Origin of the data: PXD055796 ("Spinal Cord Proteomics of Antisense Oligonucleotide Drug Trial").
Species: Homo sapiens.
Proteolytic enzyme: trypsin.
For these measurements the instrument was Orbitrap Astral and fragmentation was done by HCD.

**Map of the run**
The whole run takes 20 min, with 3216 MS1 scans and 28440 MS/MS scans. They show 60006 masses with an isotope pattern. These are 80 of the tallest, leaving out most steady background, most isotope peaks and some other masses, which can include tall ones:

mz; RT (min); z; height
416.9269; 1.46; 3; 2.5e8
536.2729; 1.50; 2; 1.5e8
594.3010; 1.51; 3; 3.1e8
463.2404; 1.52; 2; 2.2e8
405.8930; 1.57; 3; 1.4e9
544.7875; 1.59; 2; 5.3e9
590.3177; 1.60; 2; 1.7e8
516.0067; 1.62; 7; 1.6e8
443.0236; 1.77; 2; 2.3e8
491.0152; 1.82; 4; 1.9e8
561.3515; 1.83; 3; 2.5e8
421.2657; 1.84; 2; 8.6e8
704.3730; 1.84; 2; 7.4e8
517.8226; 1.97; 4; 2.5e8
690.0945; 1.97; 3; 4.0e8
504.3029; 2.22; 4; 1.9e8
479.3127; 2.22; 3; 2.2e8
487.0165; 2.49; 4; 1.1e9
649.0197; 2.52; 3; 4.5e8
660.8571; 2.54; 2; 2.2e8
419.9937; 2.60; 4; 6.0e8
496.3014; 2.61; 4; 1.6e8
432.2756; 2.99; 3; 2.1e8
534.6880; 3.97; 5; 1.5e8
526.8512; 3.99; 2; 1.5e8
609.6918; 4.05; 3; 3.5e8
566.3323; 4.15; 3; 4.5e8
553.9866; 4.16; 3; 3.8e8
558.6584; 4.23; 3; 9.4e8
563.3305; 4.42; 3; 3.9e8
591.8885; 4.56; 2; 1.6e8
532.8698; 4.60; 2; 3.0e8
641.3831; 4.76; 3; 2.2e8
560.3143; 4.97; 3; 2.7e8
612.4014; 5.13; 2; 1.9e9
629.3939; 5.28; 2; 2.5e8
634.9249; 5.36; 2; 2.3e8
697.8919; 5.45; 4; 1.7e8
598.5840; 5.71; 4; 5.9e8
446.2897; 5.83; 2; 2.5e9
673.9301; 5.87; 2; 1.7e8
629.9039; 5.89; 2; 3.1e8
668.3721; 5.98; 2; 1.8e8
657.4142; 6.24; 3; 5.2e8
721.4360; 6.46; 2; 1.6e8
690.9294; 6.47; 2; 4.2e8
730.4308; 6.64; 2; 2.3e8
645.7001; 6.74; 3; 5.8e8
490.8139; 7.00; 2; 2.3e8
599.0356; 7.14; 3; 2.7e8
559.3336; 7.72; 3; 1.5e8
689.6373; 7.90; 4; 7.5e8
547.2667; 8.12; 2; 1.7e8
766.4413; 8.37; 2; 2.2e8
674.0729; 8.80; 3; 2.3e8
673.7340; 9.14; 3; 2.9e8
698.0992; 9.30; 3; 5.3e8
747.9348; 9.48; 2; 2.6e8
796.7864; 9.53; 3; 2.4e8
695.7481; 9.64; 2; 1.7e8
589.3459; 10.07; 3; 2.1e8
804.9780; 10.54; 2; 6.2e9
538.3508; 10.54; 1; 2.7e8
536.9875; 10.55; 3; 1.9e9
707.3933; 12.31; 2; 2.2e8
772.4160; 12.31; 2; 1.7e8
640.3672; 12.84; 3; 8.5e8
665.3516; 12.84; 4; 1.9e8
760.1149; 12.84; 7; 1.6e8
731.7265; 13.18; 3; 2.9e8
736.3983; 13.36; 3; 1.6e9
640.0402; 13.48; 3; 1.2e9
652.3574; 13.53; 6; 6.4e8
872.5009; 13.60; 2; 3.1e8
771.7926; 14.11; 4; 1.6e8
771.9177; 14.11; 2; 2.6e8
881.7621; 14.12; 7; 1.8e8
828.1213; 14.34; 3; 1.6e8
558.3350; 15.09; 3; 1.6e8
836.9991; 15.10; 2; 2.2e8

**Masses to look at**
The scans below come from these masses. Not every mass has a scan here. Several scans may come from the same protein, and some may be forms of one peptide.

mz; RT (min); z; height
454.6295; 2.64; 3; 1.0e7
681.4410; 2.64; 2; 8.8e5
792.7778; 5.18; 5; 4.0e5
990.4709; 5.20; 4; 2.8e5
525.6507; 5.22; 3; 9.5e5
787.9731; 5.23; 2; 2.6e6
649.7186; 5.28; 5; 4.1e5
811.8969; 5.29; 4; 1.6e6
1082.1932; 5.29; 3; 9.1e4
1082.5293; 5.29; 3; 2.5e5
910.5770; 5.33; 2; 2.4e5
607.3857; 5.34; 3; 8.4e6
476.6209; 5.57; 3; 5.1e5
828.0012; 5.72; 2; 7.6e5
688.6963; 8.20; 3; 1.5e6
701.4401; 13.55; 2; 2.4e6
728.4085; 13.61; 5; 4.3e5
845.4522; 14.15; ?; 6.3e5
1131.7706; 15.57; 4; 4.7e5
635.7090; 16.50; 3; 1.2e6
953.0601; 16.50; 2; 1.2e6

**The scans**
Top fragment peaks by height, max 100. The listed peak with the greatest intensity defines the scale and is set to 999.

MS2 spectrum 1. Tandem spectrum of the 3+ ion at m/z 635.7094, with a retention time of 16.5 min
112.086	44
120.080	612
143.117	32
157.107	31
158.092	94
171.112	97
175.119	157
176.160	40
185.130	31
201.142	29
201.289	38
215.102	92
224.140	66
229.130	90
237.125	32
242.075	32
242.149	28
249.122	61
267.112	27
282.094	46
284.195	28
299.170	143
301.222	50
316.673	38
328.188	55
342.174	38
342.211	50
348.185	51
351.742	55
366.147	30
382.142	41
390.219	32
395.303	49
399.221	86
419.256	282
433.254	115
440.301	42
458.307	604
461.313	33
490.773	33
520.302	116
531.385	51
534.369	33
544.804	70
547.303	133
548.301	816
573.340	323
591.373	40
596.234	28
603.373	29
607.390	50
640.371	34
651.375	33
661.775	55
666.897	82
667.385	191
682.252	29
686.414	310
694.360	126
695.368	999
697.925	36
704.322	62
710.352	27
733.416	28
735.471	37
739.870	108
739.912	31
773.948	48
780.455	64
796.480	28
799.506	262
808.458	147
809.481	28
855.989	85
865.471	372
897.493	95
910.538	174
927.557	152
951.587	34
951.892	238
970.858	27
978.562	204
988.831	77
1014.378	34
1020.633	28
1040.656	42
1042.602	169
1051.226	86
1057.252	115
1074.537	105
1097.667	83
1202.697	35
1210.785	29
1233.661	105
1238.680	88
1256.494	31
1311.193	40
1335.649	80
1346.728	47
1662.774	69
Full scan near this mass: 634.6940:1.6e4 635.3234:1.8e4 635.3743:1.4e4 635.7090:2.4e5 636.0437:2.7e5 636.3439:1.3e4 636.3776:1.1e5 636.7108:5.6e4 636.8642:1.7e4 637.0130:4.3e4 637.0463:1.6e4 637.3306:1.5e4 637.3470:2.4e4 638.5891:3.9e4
Best match: [TMTpro]-NEFIGLQLLDVLAR, 0.99
From: Inverted formin-2 (INF2, Q27J81)
Fragment annotation:
- b3, 695.368
- b2, 548.301
- imm F, 120.080
- y4, 458.307
- b5, 865.471
- y5, 573.340
- y6, 686.414
- b1, 419.256
- y7, 799.506
- b6, 978.562
- a3, 667.385
- y8-17, 910.538
- y1, 175.119
- y8, 927.557
- b4, 808.458
- GLQ internal, 299.170
- a2, 520.302
- IG internal, 171.112
- y1-17, 158.092
- DV internal, 215.102
- y2-17, 229.130
- DVLA internal, 399.221
- y10, 1097.667
- a4, 780.455
- LDV internal, 328.188
- y3-17, 342.211
- imm R-17, 112.086
- y9, 1040.656
- y4-18, 440.301
- b8-17, 1202.697
- IG-28 internal, 143.117
- y1-18, 157.107
- LA internal, 185.130
- IGL internal, 284.195
- LQ internal, 242.149

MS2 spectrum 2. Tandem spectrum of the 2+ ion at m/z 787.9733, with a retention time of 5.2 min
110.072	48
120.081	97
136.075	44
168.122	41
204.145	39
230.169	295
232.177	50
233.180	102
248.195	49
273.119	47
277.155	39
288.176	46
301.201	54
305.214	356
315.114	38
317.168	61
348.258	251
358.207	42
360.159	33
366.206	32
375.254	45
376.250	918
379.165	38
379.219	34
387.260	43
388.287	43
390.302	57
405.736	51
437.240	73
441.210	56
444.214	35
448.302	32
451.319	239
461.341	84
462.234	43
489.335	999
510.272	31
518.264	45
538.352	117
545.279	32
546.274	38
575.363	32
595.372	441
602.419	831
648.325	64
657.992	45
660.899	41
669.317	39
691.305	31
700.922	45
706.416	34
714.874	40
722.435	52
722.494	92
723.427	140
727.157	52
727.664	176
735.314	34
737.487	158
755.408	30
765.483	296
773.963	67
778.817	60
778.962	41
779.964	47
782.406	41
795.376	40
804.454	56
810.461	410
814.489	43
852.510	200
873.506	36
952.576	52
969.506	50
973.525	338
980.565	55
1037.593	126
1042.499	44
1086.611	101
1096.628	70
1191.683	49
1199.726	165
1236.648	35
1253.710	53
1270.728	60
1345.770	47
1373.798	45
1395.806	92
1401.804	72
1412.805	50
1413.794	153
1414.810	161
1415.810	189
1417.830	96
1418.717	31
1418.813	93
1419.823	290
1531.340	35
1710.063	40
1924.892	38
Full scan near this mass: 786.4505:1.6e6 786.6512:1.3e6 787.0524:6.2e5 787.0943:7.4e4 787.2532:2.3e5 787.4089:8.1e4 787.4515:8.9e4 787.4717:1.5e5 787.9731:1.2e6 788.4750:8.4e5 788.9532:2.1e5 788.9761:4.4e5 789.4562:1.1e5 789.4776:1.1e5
Best match: [TMTpro]-ALLYSQGSK[TMTpro], 0.99
From: Prostaglandin-H2 D-isomerase (PTGDS, P41222)
Fragment annotation:
- b2, 489.335
- b1, 376.250
- b3, 602.419
- y3, 595.372
- y5, 810.461
- whole tag, 305.214
- y6, 973.525
- b4, 765.483
- a1, 348.258
- y1, 451.319
- b5, 852.510
- a4, 737.487
- y4, 723.427
- b7, 1037.593
- y2, 538.352
- y7, 1086.611
- a2, 461.341
- b6, 980.565
- a6, 952.576
- y5^2, 405.736
- SQG internal, 273.119
- imm Y, 136.075
- prec-18^2, 778.962
- LY internal, 277.155

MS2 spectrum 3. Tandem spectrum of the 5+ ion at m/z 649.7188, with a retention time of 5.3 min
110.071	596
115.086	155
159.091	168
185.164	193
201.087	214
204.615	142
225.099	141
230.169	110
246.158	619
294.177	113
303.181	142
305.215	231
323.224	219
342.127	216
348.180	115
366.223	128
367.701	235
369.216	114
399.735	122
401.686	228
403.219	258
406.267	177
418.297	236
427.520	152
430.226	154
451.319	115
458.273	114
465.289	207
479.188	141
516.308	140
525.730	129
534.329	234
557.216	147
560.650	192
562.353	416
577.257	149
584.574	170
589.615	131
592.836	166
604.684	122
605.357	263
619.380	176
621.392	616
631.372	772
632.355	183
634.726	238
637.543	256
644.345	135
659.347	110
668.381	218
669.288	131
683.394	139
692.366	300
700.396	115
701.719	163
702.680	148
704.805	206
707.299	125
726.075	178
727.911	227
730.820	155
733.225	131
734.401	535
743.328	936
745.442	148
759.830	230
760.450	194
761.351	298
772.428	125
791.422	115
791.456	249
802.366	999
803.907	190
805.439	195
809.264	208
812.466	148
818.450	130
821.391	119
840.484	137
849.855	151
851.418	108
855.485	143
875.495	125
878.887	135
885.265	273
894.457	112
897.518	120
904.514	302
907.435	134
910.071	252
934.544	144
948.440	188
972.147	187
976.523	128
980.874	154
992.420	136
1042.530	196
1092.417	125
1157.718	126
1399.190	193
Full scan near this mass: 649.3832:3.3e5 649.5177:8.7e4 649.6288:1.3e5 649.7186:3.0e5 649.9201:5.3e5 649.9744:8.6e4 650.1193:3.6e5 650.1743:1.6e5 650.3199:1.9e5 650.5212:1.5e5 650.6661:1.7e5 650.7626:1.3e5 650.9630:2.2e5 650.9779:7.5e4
Best match: [TMTpro]-AGTAEAVIPEN[Deamidated]HEVLAGPDEHPQDTDAR, 0.90
From: Ubiquitin carboxyl-terminal hydrolase MINDY-1 (MINDY1, Q8N5J2)
Fragment annotation:
- y7, 802.366
- y20^3, 743.328
- y2, 246.158
- imm H, 110.071
- b5, 734.401
- b7, 904.514
- y14^2, 761.351
- b4, 605.357
- b3, 534.329
- whole tag, 305.215
- y7^2, 401.686
- PEN[Deamidated] internal, 342.127
- y13^2, 704.805
- b6, 805.439
- b13-18^2, 803.907
- y11^3, 427.520
- y5, 577.257
- PQDTD internal, 557.216
- PEN[Deamidated]H internal, 479.188
- b3-18, 516.308
- y12^2, 669.288
- y9-18^2, 525.730
- PEN[Deamidated]HEV internal, 707.299

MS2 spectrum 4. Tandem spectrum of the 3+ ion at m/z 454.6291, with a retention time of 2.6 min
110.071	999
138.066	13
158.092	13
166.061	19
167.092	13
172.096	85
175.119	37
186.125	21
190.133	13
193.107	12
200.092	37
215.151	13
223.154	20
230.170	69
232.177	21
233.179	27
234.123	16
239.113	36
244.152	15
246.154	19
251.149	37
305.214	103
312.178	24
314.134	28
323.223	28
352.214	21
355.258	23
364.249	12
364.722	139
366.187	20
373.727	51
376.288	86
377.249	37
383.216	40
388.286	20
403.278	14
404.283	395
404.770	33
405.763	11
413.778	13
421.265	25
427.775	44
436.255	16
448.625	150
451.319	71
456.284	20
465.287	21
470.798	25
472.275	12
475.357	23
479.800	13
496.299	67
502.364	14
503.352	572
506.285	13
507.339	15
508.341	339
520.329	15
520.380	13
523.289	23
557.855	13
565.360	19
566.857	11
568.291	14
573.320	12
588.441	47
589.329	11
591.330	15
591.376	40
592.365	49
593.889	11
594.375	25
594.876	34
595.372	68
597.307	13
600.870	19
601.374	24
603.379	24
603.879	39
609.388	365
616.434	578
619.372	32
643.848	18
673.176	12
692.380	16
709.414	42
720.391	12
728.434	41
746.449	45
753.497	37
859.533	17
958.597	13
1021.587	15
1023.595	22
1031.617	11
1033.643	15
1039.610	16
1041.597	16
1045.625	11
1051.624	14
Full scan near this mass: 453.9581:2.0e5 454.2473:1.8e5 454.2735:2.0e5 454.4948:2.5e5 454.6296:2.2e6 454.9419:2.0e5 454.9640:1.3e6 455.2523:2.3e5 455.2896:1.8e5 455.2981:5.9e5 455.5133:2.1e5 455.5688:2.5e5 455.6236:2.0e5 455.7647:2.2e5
Best match: [TMTpro]-VVLHTGK[TMTpro], 0.99
From: Huntingtin-interacting protein 1-related protein (HIP1R, O75146)
Fragment annotation:
- imm H, 110.071
- b3, 616.434
- b2, 503.352
- b1, 404.283
- y3, 609.388
- y2, 508.341
- prec-18^3, 448.625
- y4-18^2, 364.722
- whole tag, 305.214
- a1, 376.288
- y1, 451.319
- y4^2, 373.727
- y3-17, 592.365
- a3, 588.441
- y4, 746.449
- b5^2, 427.775
- y4-18, 728.434
- y3-18, 591.376
- b4, 753.497
- b4^2, 377.249
- LH internal, 251.149
- HT internal, 239.113
- y5-18^2, 421.265
- y6-18^2, 470.798
- a2, 475.357
- LH-28 internal, 223.154
- b6^2, 456.284
- y5, 859.533
- y6, 958.597
- y6^2, 479.800

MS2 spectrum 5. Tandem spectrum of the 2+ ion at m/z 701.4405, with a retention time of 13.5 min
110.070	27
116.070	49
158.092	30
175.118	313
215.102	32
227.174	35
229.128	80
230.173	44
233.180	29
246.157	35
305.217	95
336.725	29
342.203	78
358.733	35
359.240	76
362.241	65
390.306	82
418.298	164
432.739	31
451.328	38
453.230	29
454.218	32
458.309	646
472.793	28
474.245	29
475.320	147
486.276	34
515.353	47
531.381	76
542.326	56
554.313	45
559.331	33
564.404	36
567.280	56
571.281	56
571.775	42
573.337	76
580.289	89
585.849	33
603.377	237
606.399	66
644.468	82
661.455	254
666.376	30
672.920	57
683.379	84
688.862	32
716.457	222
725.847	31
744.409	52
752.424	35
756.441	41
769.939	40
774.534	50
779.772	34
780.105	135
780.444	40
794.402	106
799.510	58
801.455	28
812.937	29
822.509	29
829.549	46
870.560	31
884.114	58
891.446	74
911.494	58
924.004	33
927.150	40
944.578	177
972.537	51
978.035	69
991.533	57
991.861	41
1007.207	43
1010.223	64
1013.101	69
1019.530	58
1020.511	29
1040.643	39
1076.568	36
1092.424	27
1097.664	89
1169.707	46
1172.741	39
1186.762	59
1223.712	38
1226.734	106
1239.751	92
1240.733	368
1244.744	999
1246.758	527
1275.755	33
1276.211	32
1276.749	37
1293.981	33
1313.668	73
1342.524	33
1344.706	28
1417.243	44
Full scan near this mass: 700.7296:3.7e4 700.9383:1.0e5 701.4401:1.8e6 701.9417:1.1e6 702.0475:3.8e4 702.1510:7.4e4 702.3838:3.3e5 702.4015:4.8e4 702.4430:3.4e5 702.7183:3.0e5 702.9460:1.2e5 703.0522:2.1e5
Relative to scan 1, the neutral mass is about 503.24 Da lighter. Recurring here: that scan's y1, y4, y5, y7 and y9. Moved by the same mass: that scan's b5 to 362.241 (b1 here), b6 to 475.320 (b2 here).
Best match: [TMTpro]-GLQLLDVLAR, 0.99
From: Inverted formin-2 (INF2, Q27J81)
Fragment annotation:
- y4, 458.309
- y1, 175.118
- b3, 603.377
- b4, 716.457
- b6, 944.578
- b2, 475.320
- whole tag, 305.217
- y2-17, 229.128
- LLD internal, 342.203
- y5, 573.337
- y3, 359.240
- b1, 362.241
- y7, 799.510
- b5, 829.549
- y9, 1040.643
- y2, 246.157
- y1-17, 158.092

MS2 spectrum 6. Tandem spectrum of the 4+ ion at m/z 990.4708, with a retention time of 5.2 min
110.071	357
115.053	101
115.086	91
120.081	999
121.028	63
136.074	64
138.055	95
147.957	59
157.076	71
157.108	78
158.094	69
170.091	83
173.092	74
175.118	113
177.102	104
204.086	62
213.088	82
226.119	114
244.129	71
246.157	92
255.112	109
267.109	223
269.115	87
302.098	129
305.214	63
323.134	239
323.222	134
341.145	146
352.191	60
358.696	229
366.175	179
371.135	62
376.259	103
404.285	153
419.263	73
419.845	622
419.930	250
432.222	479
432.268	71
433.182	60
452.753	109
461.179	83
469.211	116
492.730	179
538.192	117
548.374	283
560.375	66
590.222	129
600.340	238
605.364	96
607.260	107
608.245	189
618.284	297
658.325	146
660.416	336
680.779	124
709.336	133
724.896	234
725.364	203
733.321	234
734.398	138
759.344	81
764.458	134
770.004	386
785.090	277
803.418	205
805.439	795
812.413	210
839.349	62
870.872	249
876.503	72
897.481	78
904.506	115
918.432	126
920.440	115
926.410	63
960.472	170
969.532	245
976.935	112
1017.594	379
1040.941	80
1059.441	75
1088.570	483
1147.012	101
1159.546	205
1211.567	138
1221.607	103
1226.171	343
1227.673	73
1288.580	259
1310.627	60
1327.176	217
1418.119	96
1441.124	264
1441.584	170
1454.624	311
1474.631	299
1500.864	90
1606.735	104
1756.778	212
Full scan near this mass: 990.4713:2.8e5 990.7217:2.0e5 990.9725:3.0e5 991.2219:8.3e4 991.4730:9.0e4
Best match: [TMTpro]-AGTAEAVIPENHEVLAGPDEHPQ[Deamidated]DTDARDADGEAR, 0.45; else [TMTpro]-AGTAEAVIPENHEVLAGPDEHPQDTDARDADGEAR picked at isotope +1, 0.25; else [TMTpro]-AGTAEAVIPEN[Deamidated]HEVLAGPDEHPQDTDARDADGEAR, 0.20
Either deamidation, or the instrument picked a heavier isotope.
From: Ubiquitin carboxyl-terminal hydrolase MINDY-1 (MINDY1, Q8N5J2)
Fragment annotation for the first candidate:
- b6, 805.439
- b19^2, 1088.570
- y4, 432.222
- b8, 1017.594
- imm H, 110.071
- y6, 618.284
- PEN-18 internal, 323.134
- y7, 733.321
- b13^2, 812.413
- b13-18^2, 803.418
- HEV internal, 366.175
- PEN internal, 341.145
- b5, 734.398
- DAD internal, 302.098
- b7, 904.506
- AGP internal, 226.119
- y1, 175.118
- b21^2, 1221.607
- b4, 605.364
- y2, 246.157
- y1-18, 157.108
- y1-17, 158.094
- whole tag, 305.214

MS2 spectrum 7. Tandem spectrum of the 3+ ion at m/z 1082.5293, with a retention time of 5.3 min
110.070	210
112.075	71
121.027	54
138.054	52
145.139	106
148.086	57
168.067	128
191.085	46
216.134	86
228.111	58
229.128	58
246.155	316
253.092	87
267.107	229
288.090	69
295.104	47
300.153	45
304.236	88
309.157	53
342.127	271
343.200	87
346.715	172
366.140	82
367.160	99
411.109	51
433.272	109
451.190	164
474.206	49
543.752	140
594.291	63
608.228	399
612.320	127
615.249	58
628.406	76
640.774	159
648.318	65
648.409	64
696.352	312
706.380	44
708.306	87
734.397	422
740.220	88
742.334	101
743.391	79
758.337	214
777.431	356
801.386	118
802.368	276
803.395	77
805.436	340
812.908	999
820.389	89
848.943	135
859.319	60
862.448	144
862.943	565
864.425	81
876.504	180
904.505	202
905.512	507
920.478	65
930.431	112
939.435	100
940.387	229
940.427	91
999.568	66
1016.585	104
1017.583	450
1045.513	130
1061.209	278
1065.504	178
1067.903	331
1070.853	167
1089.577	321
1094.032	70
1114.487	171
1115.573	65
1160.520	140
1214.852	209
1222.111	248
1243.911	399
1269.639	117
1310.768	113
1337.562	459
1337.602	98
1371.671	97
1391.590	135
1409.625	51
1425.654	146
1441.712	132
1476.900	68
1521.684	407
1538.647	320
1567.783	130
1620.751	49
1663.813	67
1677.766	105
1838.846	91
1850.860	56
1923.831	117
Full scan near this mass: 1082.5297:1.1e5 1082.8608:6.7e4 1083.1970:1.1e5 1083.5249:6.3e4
Best match: [TMTpro]-AGTAEAVIPEN[Deamidated]HEVLAGPDEHPQDTDAR picked at isotope +1, 0.90
From: Ubiquitin carboxyl-terminal hydrolase MINDY-1 (MINDY1, Q8N5J2)
Fragment annotation:
- b13^2, 812.908
- b14^2 M+1, 862.943
- b7 M+1, 905.512
- y12, 1337.562
- b8, 1017.583
- b5, 734.397
- y14, 1521.684
- PEN[Deamidated]HE internal, 608.228
- b6, 805.436
- y2, 246.155
- y7, 802.368
- PEN[Deamidated] internal, 342.127
- b21^2, 1222.111
- imm H, 110.070
- b7, 904.505
- a7, 876.504
- y20^2, 1114.487
- y11^2, 640.774
- b14^2, 862.448
- y13-17, 1391.590
- b2, 433.272
- y8, 939.435
- b8-18, 999.568
- y2-17, 229.128
- y15, 1620.751
- EAV internal, 300.153

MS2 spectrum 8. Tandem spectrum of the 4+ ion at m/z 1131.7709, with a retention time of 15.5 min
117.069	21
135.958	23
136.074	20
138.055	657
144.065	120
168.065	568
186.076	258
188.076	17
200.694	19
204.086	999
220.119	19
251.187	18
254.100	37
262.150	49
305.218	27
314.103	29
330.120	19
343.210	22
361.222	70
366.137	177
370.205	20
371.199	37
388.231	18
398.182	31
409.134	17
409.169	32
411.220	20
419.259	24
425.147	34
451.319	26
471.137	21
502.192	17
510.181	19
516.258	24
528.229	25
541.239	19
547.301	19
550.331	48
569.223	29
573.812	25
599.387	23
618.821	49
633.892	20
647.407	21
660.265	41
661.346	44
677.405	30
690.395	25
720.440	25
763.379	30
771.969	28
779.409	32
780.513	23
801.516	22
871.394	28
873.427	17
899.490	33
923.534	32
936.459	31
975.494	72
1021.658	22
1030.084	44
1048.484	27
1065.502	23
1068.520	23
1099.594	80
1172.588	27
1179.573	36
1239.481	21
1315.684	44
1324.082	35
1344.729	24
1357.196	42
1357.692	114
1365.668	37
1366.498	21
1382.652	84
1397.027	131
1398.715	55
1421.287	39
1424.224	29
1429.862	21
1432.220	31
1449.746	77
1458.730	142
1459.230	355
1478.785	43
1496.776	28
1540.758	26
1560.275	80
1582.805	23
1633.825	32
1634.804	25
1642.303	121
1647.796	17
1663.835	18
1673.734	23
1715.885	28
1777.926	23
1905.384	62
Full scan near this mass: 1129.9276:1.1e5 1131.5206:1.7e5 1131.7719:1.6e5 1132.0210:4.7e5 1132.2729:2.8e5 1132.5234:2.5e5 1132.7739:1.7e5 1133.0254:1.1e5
Best match: [TMTpro]-MLN[Glycan:HexNAc5Hex4Fuc1]TSSLLEQLNEQFNWVSR picked at isotope +1, 0.90
From: Clusterin (CLU, P10909)
Fragment annotation:
- ox HexNAc, 204.086
- ox HexNAc fragment, 138.055
- ox HexNAc-2H2O, 168.065
- Y1^2 M+1, 1459.230
- ox HexNAc-H2O, 186.076
- ox HexHexNAc, 366.137
- Y1^2, 1458.730
- ox HexNAc fragment, 144.065
- Y0^2 M+1, 1357.692
- Y2^2, 1560.275
- y16^2, 975.494
- y3, 361.222
- y2, 262.150
- y5, 661.346
- Y0^2, 1357.196
- y9, 1179.573
- y7, 936.459
- whole tag, 305.218
- y8-17, 1048.484
- y8, 1065.502
- b13, 1777.926
- y3-18, 343.210
- y4, 547.301

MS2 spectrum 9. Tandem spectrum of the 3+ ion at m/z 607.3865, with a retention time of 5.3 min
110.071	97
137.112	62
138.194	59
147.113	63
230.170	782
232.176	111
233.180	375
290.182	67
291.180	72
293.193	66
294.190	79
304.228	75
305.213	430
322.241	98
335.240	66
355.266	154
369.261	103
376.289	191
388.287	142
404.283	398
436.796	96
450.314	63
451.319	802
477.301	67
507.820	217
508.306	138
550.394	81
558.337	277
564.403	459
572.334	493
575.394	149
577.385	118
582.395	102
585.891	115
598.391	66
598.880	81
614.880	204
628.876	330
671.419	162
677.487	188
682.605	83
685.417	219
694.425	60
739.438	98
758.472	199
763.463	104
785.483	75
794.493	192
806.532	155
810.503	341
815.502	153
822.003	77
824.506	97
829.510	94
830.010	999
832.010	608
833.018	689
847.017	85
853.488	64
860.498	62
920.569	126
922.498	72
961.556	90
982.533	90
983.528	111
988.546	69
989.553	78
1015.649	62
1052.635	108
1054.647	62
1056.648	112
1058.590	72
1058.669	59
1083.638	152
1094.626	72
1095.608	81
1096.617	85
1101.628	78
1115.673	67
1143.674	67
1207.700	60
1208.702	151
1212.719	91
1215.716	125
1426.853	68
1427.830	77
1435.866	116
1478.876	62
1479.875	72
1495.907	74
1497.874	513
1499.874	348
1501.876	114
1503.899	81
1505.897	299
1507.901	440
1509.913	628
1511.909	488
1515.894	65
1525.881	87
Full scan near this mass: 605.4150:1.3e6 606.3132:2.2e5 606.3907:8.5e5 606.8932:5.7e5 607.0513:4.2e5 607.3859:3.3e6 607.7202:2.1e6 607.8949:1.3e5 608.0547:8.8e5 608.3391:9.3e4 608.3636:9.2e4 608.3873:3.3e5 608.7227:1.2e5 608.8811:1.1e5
Best match: [TMTpro]-K[TMTpro]YNELLK[TMTpro], 0.99
From: Clusterin (CLU, P10909)
Fragment annotation:
- y1, 451.319
- b4^2, 572.334
- y2, 564.403
- whole tag, 305.213
- b5^2, 628.876
- b6^2, 685.417
- b3^2, 507.820
- y3, 677.487
- y4, 806.532
- y6, 1083.638
- y5, 920.569
- b1^2, 369.261
- a4, 1115.673
- b4, 1143.674

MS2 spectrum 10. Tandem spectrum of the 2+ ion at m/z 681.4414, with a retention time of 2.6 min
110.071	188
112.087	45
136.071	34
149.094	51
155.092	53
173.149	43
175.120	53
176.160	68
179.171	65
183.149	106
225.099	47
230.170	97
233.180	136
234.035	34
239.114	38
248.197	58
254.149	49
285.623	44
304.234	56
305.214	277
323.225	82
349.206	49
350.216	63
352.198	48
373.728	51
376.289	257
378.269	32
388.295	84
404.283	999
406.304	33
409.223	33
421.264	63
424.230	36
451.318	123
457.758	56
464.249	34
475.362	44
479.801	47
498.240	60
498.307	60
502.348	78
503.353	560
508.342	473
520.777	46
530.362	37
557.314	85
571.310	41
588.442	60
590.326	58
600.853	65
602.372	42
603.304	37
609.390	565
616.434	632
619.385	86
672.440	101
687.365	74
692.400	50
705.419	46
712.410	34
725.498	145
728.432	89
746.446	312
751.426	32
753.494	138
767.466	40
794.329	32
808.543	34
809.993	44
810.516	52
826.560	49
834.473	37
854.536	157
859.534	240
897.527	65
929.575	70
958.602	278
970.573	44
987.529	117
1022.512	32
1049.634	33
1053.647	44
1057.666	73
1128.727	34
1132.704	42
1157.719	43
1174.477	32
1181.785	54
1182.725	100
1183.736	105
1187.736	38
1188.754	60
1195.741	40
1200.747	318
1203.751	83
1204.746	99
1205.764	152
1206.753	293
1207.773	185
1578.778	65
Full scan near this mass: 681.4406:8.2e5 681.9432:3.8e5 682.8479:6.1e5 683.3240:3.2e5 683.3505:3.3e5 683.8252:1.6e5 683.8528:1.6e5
The same neutral mass as scan 4, at another charge and at about the same time. Recurring here: scan 4's y1, y2, y3, y4, y4^2, y5, y6 and y6^2.
Best match: [TMTpro]-VVLHTGK[TMTpro], 0.99
From: Huntingtin-interacting protein 1-related protein (HIP1R, O75146)
Fragment annotation:
- b1, 404.283
- b3, 616.434
- y3, 609.390
- b2, 503.353
- y2, 508.342
- y4, 746.446
- y6, 958.602
- whole tag, 305.214
- a1, 376.289
- y5, 859.534
- imm H, 110.071
- b5, 854.536
- a4, 725.498
- b4, 753.494
- y1, 451.318
- prec-18^2, 672.440
- y4-18, 728.432
- VLH internal, 350.216
- y5-18^2, 421.264
- a3, 588.442
- y4^2, 373.728
- LHT internal, 352.198
- y6^2, 479.801
- a2, 475.362
- HT internal, 239.114
- LHTG internal, 409.223

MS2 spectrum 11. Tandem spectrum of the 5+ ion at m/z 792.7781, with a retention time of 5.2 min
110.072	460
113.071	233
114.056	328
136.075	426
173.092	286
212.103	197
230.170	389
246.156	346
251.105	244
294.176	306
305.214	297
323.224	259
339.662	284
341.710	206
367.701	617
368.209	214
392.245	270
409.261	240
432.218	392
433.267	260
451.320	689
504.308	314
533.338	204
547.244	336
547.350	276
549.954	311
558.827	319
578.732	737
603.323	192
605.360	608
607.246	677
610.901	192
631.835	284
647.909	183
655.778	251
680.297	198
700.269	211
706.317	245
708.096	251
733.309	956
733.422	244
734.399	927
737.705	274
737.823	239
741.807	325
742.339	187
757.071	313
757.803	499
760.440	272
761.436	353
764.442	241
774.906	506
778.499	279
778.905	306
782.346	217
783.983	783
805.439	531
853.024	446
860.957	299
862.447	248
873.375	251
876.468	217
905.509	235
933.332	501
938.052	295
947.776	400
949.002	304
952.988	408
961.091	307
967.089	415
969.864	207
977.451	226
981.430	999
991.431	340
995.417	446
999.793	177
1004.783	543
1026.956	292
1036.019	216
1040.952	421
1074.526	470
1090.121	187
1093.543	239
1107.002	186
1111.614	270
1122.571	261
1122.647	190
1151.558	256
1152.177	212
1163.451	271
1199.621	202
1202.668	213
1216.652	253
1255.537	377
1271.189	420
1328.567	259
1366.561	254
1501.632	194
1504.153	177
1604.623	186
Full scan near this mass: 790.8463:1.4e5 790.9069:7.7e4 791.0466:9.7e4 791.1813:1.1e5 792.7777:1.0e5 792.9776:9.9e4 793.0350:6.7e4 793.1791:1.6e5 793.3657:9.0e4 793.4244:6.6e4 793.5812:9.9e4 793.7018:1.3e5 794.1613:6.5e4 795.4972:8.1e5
Best match: [TMTpro]-AGTAEAVIPEN[Deamidated]HEVLAGPDEHPQDTDARDADGEAR picked at isotope +1, 0.80; else [TMTpro]-AGTAEAVIPENHEVLAGPDEHPQ[Deamidated]DTDARDADGEAR picked at isotope +1, 0.10
From: Ubiquitin carboxyl-terminal hydrolase MINDY-1 (MINDY1, Q8N5J2)
Fragment annotation for the first candidate:
- y27^3, 981.430
- y7, 733.309
- b5, 734.399
- b4, 605.360
- b6, 805.439
- imm H, 110.072
- y4, 432.218
- y2, 246.156
- y5, 547.244
- whole tag, 305.214
- b2, 433.267
- b14^2, 862.447

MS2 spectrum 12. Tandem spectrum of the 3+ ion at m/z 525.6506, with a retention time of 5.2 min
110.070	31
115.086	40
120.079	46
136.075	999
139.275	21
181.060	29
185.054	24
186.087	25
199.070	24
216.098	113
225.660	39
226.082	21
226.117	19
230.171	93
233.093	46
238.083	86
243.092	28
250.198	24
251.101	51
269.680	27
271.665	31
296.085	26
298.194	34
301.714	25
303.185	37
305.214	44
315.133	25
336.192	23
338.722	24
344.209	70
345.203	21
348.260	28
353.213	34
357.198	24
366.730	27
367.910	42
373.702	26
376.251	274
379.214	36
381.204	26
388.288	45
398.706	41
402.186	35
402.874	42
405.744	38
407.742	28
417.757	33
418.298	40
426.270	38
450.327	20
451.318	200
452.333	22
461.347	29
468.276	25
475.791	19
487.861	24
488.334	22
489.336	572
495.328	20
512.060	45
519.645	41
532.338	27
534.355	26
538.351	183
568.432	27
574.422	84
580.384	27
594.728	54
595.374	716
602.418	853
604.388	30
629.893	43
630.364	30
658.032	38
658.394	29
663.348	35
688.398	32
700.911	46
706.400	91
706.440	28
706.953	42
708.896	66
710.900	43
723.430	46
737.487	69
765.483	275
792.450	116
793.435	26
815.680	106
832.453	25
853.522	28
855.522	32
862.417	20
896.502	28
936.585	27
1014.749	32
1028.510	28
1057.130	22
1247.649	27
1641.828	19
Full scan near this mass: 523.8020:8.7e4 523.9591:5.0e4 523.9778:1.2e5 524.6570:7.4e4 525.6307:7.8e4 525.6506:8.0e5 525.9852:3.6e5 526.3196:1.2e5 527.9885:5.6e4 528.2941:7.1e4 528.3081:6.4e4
Same neutral mass as scan 2, in a different charge state and at about the same time. The peaks in common include scan 2's b1, b2, b3, b4, y1, y2, y3 and y4.
Best match: [TMTpro]-ALLYSQGSK[TMTpro], 0.99
From: Prostaglandin-H2 D-isomerase (PTGDS, P41222)
Fragment annotation:
- imm Y, 136.075
- b3, 602.418
- y3, 595.374
- b2, 489.336
- b4, 765.483
- b1, 376.251
- y1, 451.318
- y2, 538.351
- y5-18, 792.450
- SQ internal, 216.098
- y4-17, 706.400
- a3, 574.422
- a4, 737.487
- YS internal, 251.101
- YS-18 internal, 233.093
- y4, 723.430
- whole tag, 305.214
- prec-18^3, 519.645
- y4-18^2, 353.213
- y3^2, 298.194
- a2, 461.347
- a1, 348.260
- y2^2, 269.680
- y5-17, 793.435
- QG internal, 186.087

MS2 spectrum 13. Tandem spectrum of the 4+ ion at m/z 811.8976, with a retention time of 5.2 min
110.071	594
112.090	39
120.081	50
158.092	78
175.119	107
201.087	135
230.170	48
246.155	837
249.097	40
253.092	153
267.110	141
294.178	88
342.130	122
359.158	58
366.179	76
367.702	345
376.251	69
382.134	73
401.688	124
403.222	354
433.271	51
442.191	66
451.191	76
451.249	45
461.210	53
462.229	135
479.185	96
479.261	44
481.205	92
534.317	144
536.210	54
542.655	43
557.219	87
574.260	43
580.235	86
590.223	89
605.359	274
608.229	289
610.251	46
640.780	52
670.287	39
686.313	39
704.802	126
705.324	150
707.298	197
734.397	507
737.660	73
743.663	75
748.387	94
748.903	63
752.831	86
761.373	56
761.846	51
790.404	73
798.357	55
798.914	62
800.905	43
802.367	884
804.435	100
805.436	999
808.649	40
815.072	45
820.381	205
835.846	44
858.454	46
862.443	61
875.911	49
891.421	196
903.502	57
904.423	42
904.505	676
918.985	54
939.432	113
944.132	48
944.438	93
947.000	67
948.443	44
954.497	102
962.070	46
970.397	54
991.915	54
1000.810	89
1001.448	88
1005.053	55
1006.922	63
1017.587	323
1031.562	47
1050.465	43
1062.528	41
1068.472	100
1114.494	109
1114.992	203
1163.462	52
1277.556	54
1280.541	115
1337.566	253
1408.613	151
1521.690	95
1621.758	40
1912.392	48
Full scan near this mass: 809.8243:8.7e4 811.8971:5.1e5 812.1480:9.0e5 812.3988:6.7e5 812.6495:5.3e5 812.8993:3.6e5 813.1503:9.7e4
Same neutral mass as scan 3, in a different charge state and at about the same time. Recurring here: that scan's b4, b5, b6, b7, y2, y7, y7^2 and y13^2.
Best match: [TMTpro]-AGTAEAVIPEN[Deamidated]HEVLAGPDEHPQDTDAR, 0.95
From: Ubiquitin carboxyl-terminal hydrolase MINDY-1 (MINDY1, Q8N5J2)
Fragment annotation:
- b6, 805.436
- y7, 802.367
- y2, 246.155
- b7, 904.505
- imm H, 110.071
- b5, 734.397
- b8, 1017.587
- PEN[Deamidated]HE internal, 608.229
- b4, 605.359
- y12, 1337.566
- y20^2 M+1, 1114.992
- PEN[Deamidated]HEV internal, 707.298
- N[Deamidated]H internal, 253.092
- y13, 1408.613
- y6, 705.324
- b3, 534.317
- HE internal, 267.110
- AE internal, 201.087
- y4, 462.229
- y13^2, 704.802
- y7^2, 401.688
- PEN[Deamidated] internal, 342.130
- y11, 1280.541
- y8, 939.432
- y20^2, 1114.494
- y1, 175.119
- b16^2, 954.497
- y9, 1068.472
- PEN[Deamidated]H internal, 479.185
- y14, 1521.690
- b12^2, 748.387
- N[Deamidated]HEV internal, 481.205
- y18^2, 1001.448
- PQDTD internal, 557.219
- y14-17^2, 752.831
- y1-17, 158.092
- HEV internal, 366.179
- EN[Deamidated]H internal, 382.134
- b1, 376.251
- PQDT internal, 442.191
- b14^2, 862.443
- GTAE internal, 359.158
- b15^2, 918.985
- y8-18^2, 461.210
- y11^2, 640.780
- b2, 433.271
- b21^3, 815.072
- HEVL internal, 479.261
- y9-18, 1050.465
- y25^3, 904.423
- HE-18 internal, 249.097

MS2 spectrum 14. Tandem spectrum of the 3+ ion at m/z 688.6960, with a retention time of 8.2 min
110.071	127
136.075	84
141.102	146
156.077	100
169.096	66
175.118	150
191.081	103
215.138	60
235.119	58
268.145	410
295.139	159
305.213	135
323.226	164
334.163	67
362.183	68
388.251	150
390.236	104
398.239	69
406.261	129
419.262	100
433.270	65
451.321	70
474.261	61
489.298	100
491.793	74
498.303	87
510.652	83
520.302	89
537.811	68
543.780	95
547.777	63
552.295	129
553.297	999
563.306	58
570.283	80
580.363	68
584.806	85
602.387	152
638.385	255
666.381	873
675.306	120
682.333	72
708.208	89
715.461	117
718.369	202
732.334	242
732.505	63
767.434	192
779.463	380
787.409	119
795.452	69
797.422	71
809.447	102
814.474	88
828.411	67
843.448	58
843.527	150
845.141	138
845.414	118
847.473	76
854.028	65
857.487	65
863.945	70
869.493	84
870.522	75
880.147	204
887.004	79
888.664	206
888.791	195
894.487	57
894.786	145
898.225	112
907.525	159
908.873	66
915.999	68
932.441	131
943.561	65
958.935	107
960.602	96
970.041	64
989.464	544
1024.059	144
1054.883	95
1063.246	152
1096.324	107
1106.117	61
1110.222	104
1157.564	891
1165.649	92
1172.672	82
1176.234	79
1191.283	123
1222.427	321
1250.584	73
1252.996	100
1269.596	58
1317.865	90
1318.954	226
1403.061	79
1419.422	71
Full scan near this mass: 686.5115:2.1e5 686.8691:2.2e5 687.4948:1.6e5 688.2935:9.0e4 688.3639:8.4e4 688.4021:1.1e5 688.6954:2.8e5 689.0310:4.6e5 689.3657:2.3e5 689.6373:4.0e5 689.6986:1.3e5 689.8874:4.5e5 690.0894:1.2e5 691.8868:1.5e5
Best match: [TMTpro]-TM[Oxidation]LLQPAGSLGSYSYR, 0.99
From: Prostaglandin-H2 D-isomerase (PTGDS, P41222)
Fragment annotation:
- b2, 553.297
- y11, 1157.564
- b3, 666.381
- y9, 989.464
- b4, 779.463
- a3, 638.385
- y6, 732.334
- b5, 907.525
- y1, 175.118
- b5-64, 843.527
- whole tag, 305.213
- y8, 932.441
- b1, 406.261
- y5, 675.306
- y7, 845.414
- b4-64, 715.461
- b2-64, 489.298
- imm Y, 136.075
- y11-18^2, 570.283

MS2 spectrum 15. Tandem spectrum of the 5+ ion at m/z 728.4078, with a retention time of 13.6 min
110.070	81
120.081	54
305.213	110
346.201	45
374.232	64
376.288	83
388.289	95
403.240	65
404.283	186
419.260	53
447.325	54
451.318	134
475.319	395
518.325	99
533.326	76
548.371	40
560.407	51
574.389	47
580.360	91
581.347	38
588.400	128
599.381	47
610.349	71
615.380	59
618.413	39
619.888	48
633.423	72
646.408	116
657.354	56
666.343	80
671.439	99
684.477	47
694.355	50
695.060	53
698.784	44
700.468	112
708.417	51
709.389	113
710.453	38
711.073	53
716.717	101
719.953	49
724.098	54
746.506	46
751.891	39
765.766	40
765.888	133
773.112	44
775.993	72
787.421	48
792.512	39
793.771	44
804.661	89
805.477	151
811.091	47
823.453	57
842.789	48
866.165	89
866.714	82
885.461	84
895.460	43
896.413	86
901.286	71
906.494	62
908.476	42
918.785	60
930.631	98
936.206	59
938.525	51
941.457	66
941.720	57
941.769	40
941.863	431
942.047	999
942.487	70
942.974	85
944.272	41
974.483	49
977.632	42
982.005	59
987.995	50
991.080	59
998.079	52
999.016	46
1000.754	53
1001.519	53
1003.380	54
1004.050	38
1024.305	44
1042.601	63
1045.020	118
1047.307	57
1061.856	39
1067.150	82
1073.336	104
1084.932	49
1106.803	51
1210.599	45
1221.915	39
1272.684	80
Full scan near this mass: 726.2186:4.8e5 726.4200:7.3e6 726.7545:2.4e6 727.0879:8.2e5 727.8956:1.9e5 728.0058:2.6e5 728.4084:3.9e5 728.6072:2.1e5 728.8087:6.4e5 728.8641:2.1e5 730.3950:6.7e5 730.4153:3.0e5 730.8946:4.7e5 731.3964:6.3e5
Best match: [TMTpro]-EVITSDELMAHLGNC[Carbamidomethyl]LLSIK[TMTpro]PQEK[TMTpro], 0.90
From: Ubiquitin carboxyl-terminal hydrolase MINDY-1 (MINDY1, Q8N5J2)
Fragment annotation:
- y4, 805.477
- y1, 451.318
- b11^2, 765.888
- b3, 646.408
- whole tag, 305.213
- y2, 580.360
- imm H, 110.070
- b2, 533.326
- y8^2, 775.993
- y4^2, 403.240
- y12^2, 998.079
- y3, 708.417
- b15^2, 987.995
- y3-17^2, 346.201
- a3, 618.413
- y7-18^2, 710.453

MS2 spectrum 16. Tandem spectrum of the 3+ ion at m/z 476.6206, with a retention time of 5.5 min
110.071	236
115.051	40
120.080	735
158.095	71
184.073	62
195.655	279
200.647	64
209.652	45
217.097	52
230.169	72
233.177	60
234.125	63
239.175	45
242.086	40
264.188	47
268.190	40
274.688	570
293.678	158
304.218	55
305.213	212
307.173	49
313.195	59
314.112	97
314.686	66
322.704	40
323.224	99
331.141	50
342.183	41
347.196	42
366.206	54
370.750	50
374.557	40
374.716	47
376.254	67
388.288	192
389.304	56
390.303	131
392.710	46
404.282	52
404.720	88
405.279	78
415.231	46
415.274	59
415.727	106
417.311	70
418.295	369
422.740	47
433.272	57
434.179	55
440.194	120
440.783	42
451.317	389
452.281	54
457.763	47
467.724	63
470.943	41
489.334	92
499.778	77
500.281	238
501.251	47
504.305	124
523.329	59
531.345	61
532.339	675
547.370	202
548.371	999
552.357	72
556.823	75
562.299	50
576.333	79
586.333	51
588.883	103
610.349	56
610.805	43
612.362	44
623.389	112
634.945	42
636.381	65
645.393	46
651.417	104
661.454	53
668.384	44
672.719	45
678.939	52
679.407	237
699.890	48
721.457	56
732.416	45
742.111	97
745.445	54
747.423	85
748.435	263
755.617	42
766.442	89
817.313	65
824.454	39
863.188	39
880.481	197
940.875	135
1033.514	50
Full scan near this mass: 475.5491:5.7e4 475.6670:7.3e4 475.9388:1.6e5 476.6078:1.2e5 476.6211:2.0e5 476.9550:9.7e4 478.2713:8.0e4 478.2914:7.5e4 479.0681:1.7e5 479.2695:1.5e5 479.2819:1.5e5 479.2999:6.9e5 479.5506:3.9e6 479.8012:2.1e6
Best match: [TMTpro]-INFSNPK[TMTpro], 0.98
From: Calcipressin-2 (RCAN2, Q14206)
Fragment annotation:
- y2, 548.371
- imm F, 120.080
- b2, 532.339
- y2^2, 274.688
- y1, 451.317
- b1, 418.295
- b4-18, 748.435
- b3, 679.407
- whole tag, 305.213
- b5, 880.481
- a1, 390.303
- a3, 651.417
- b4, 766.442
- y2-17, 531.345
- y3-17, 645.393
- y4-17, 732.416
- prec-17^3, 470.943

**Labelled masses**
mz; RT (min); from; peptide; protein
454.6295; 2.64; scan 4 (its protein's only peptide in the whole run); [TMTpro]-VVLHTGK[TMTpro]; HIP1R (rests on one peptide)
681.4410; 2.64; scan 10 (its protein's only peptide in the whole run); [TMTpro]-VVLHTGK[TMTpro]; HIP1R (rests on one peptide)
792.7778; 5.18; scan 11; [TMTpro]-AGTAEAVIPEN[Deamidated]HEVLAGPDEHPQDTDARDADGEAR picked at isotope +1 (uncertain); MINDY1
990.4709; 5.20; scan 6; [TMTpro]-AGTAEAVIPENHEVLAGPDEHPQ[Deamidated]DTDARDADGEAR (uncertain); MINDY1
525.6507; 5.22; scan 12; [TMTpro]-ALLYSQGSK[TMTpro]; PTGDS
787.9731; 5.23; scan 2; [TMTpro]-ALLYSQGSK[TMTpro]; PTGDS
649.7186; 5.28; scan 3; [TMTpro]-AGTAEAVIPEN[Deamidated]HEVLAGPDEHPQDTDAR; MINDY1
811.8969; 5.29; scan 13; [TMTpro]-AGTAEAVIPEN[Deamidated]HEVLAGPDEHPQDTDAR; MINDY1
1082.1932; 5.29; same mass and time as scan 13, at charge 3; [TMTpro]-AGTAEAVIPEN[Deamidated]HEVLAGPDEHPQDTDAR; MINDY1
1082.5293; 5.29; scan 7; [TMTpro]-AGTAEAVIPEN[Deamidated]HEVLAGPDEHPQDTDAR picked at isotope +1; MINDY1
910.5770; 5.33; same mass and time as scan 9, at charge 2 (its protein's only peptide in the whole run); [TMTpro]-K[TMTpro]YNELLK[TMTpro]; CLU (rests on one peptide)
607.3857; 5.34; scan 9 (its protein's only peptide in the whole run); [TMTpro]-K[TMTpro]YNELLK[TMTpro]; CLU (rests on one peptide)
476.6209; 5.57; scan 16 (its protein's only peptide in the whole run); [TMTpro]-INFSNPK[TMTpro]; RCAN2 (rests on one peptide)
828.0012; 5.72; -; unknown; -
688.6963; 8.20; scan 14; [TMTpro]-TM[Oxidation]LLQPAGSLGSYSYR; PTGDS
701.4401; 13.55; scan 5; [TMTpro]-GLQLLDVLAR; INF2
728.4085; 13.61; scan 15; [TMTpro]-EVITSDELMAHLGNC[Carbamidomethyl]LLSIK[TMTpro]PQEK[TMTpro]; MINDY1
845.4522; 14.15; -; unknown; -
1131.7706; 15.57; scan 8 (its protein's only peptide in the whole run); [TMTpro]-MLN[Glycan:HexNAc5Hex4Fuc1]TSSLLEQLNEQFNWVSR picked at isotope +1; CLU (rests on one peptide)
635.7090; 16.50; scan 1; [TMTpro]-NEFIGLQLLDVLAR; INF2
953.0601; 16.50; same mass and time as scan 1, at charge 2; [TMTpro]-NEFIGLQLLDVLAR; INF2

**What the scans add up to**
- Scans 1 and 5: 2 peptides of Inverted formin-2 (INF2, Q27J81). These scans cover residues 219-232 of its 1249 residues.
- Scans 2, 12 and 14: 2 peptides of Prostaglandin-H2 D-isomerase (PTGDS, P41222). These scans cover residues 93-108 and 129-137 of its 190 residues.
- Scans 3, 6, 7, 11, 13 and 15: 3 peptides of Ubiquitin carboxyl-terminal hydrolase MINDY-1 (MINDY1, Q8N5J2). These scans cover residues 14-48 and 159-182 of its 469 residues.
- Scans 8 and 9: 2 peptides of Clusterin (CLU, P10909). These scans cover residues 340-346 and 352-371 of its 449 residues.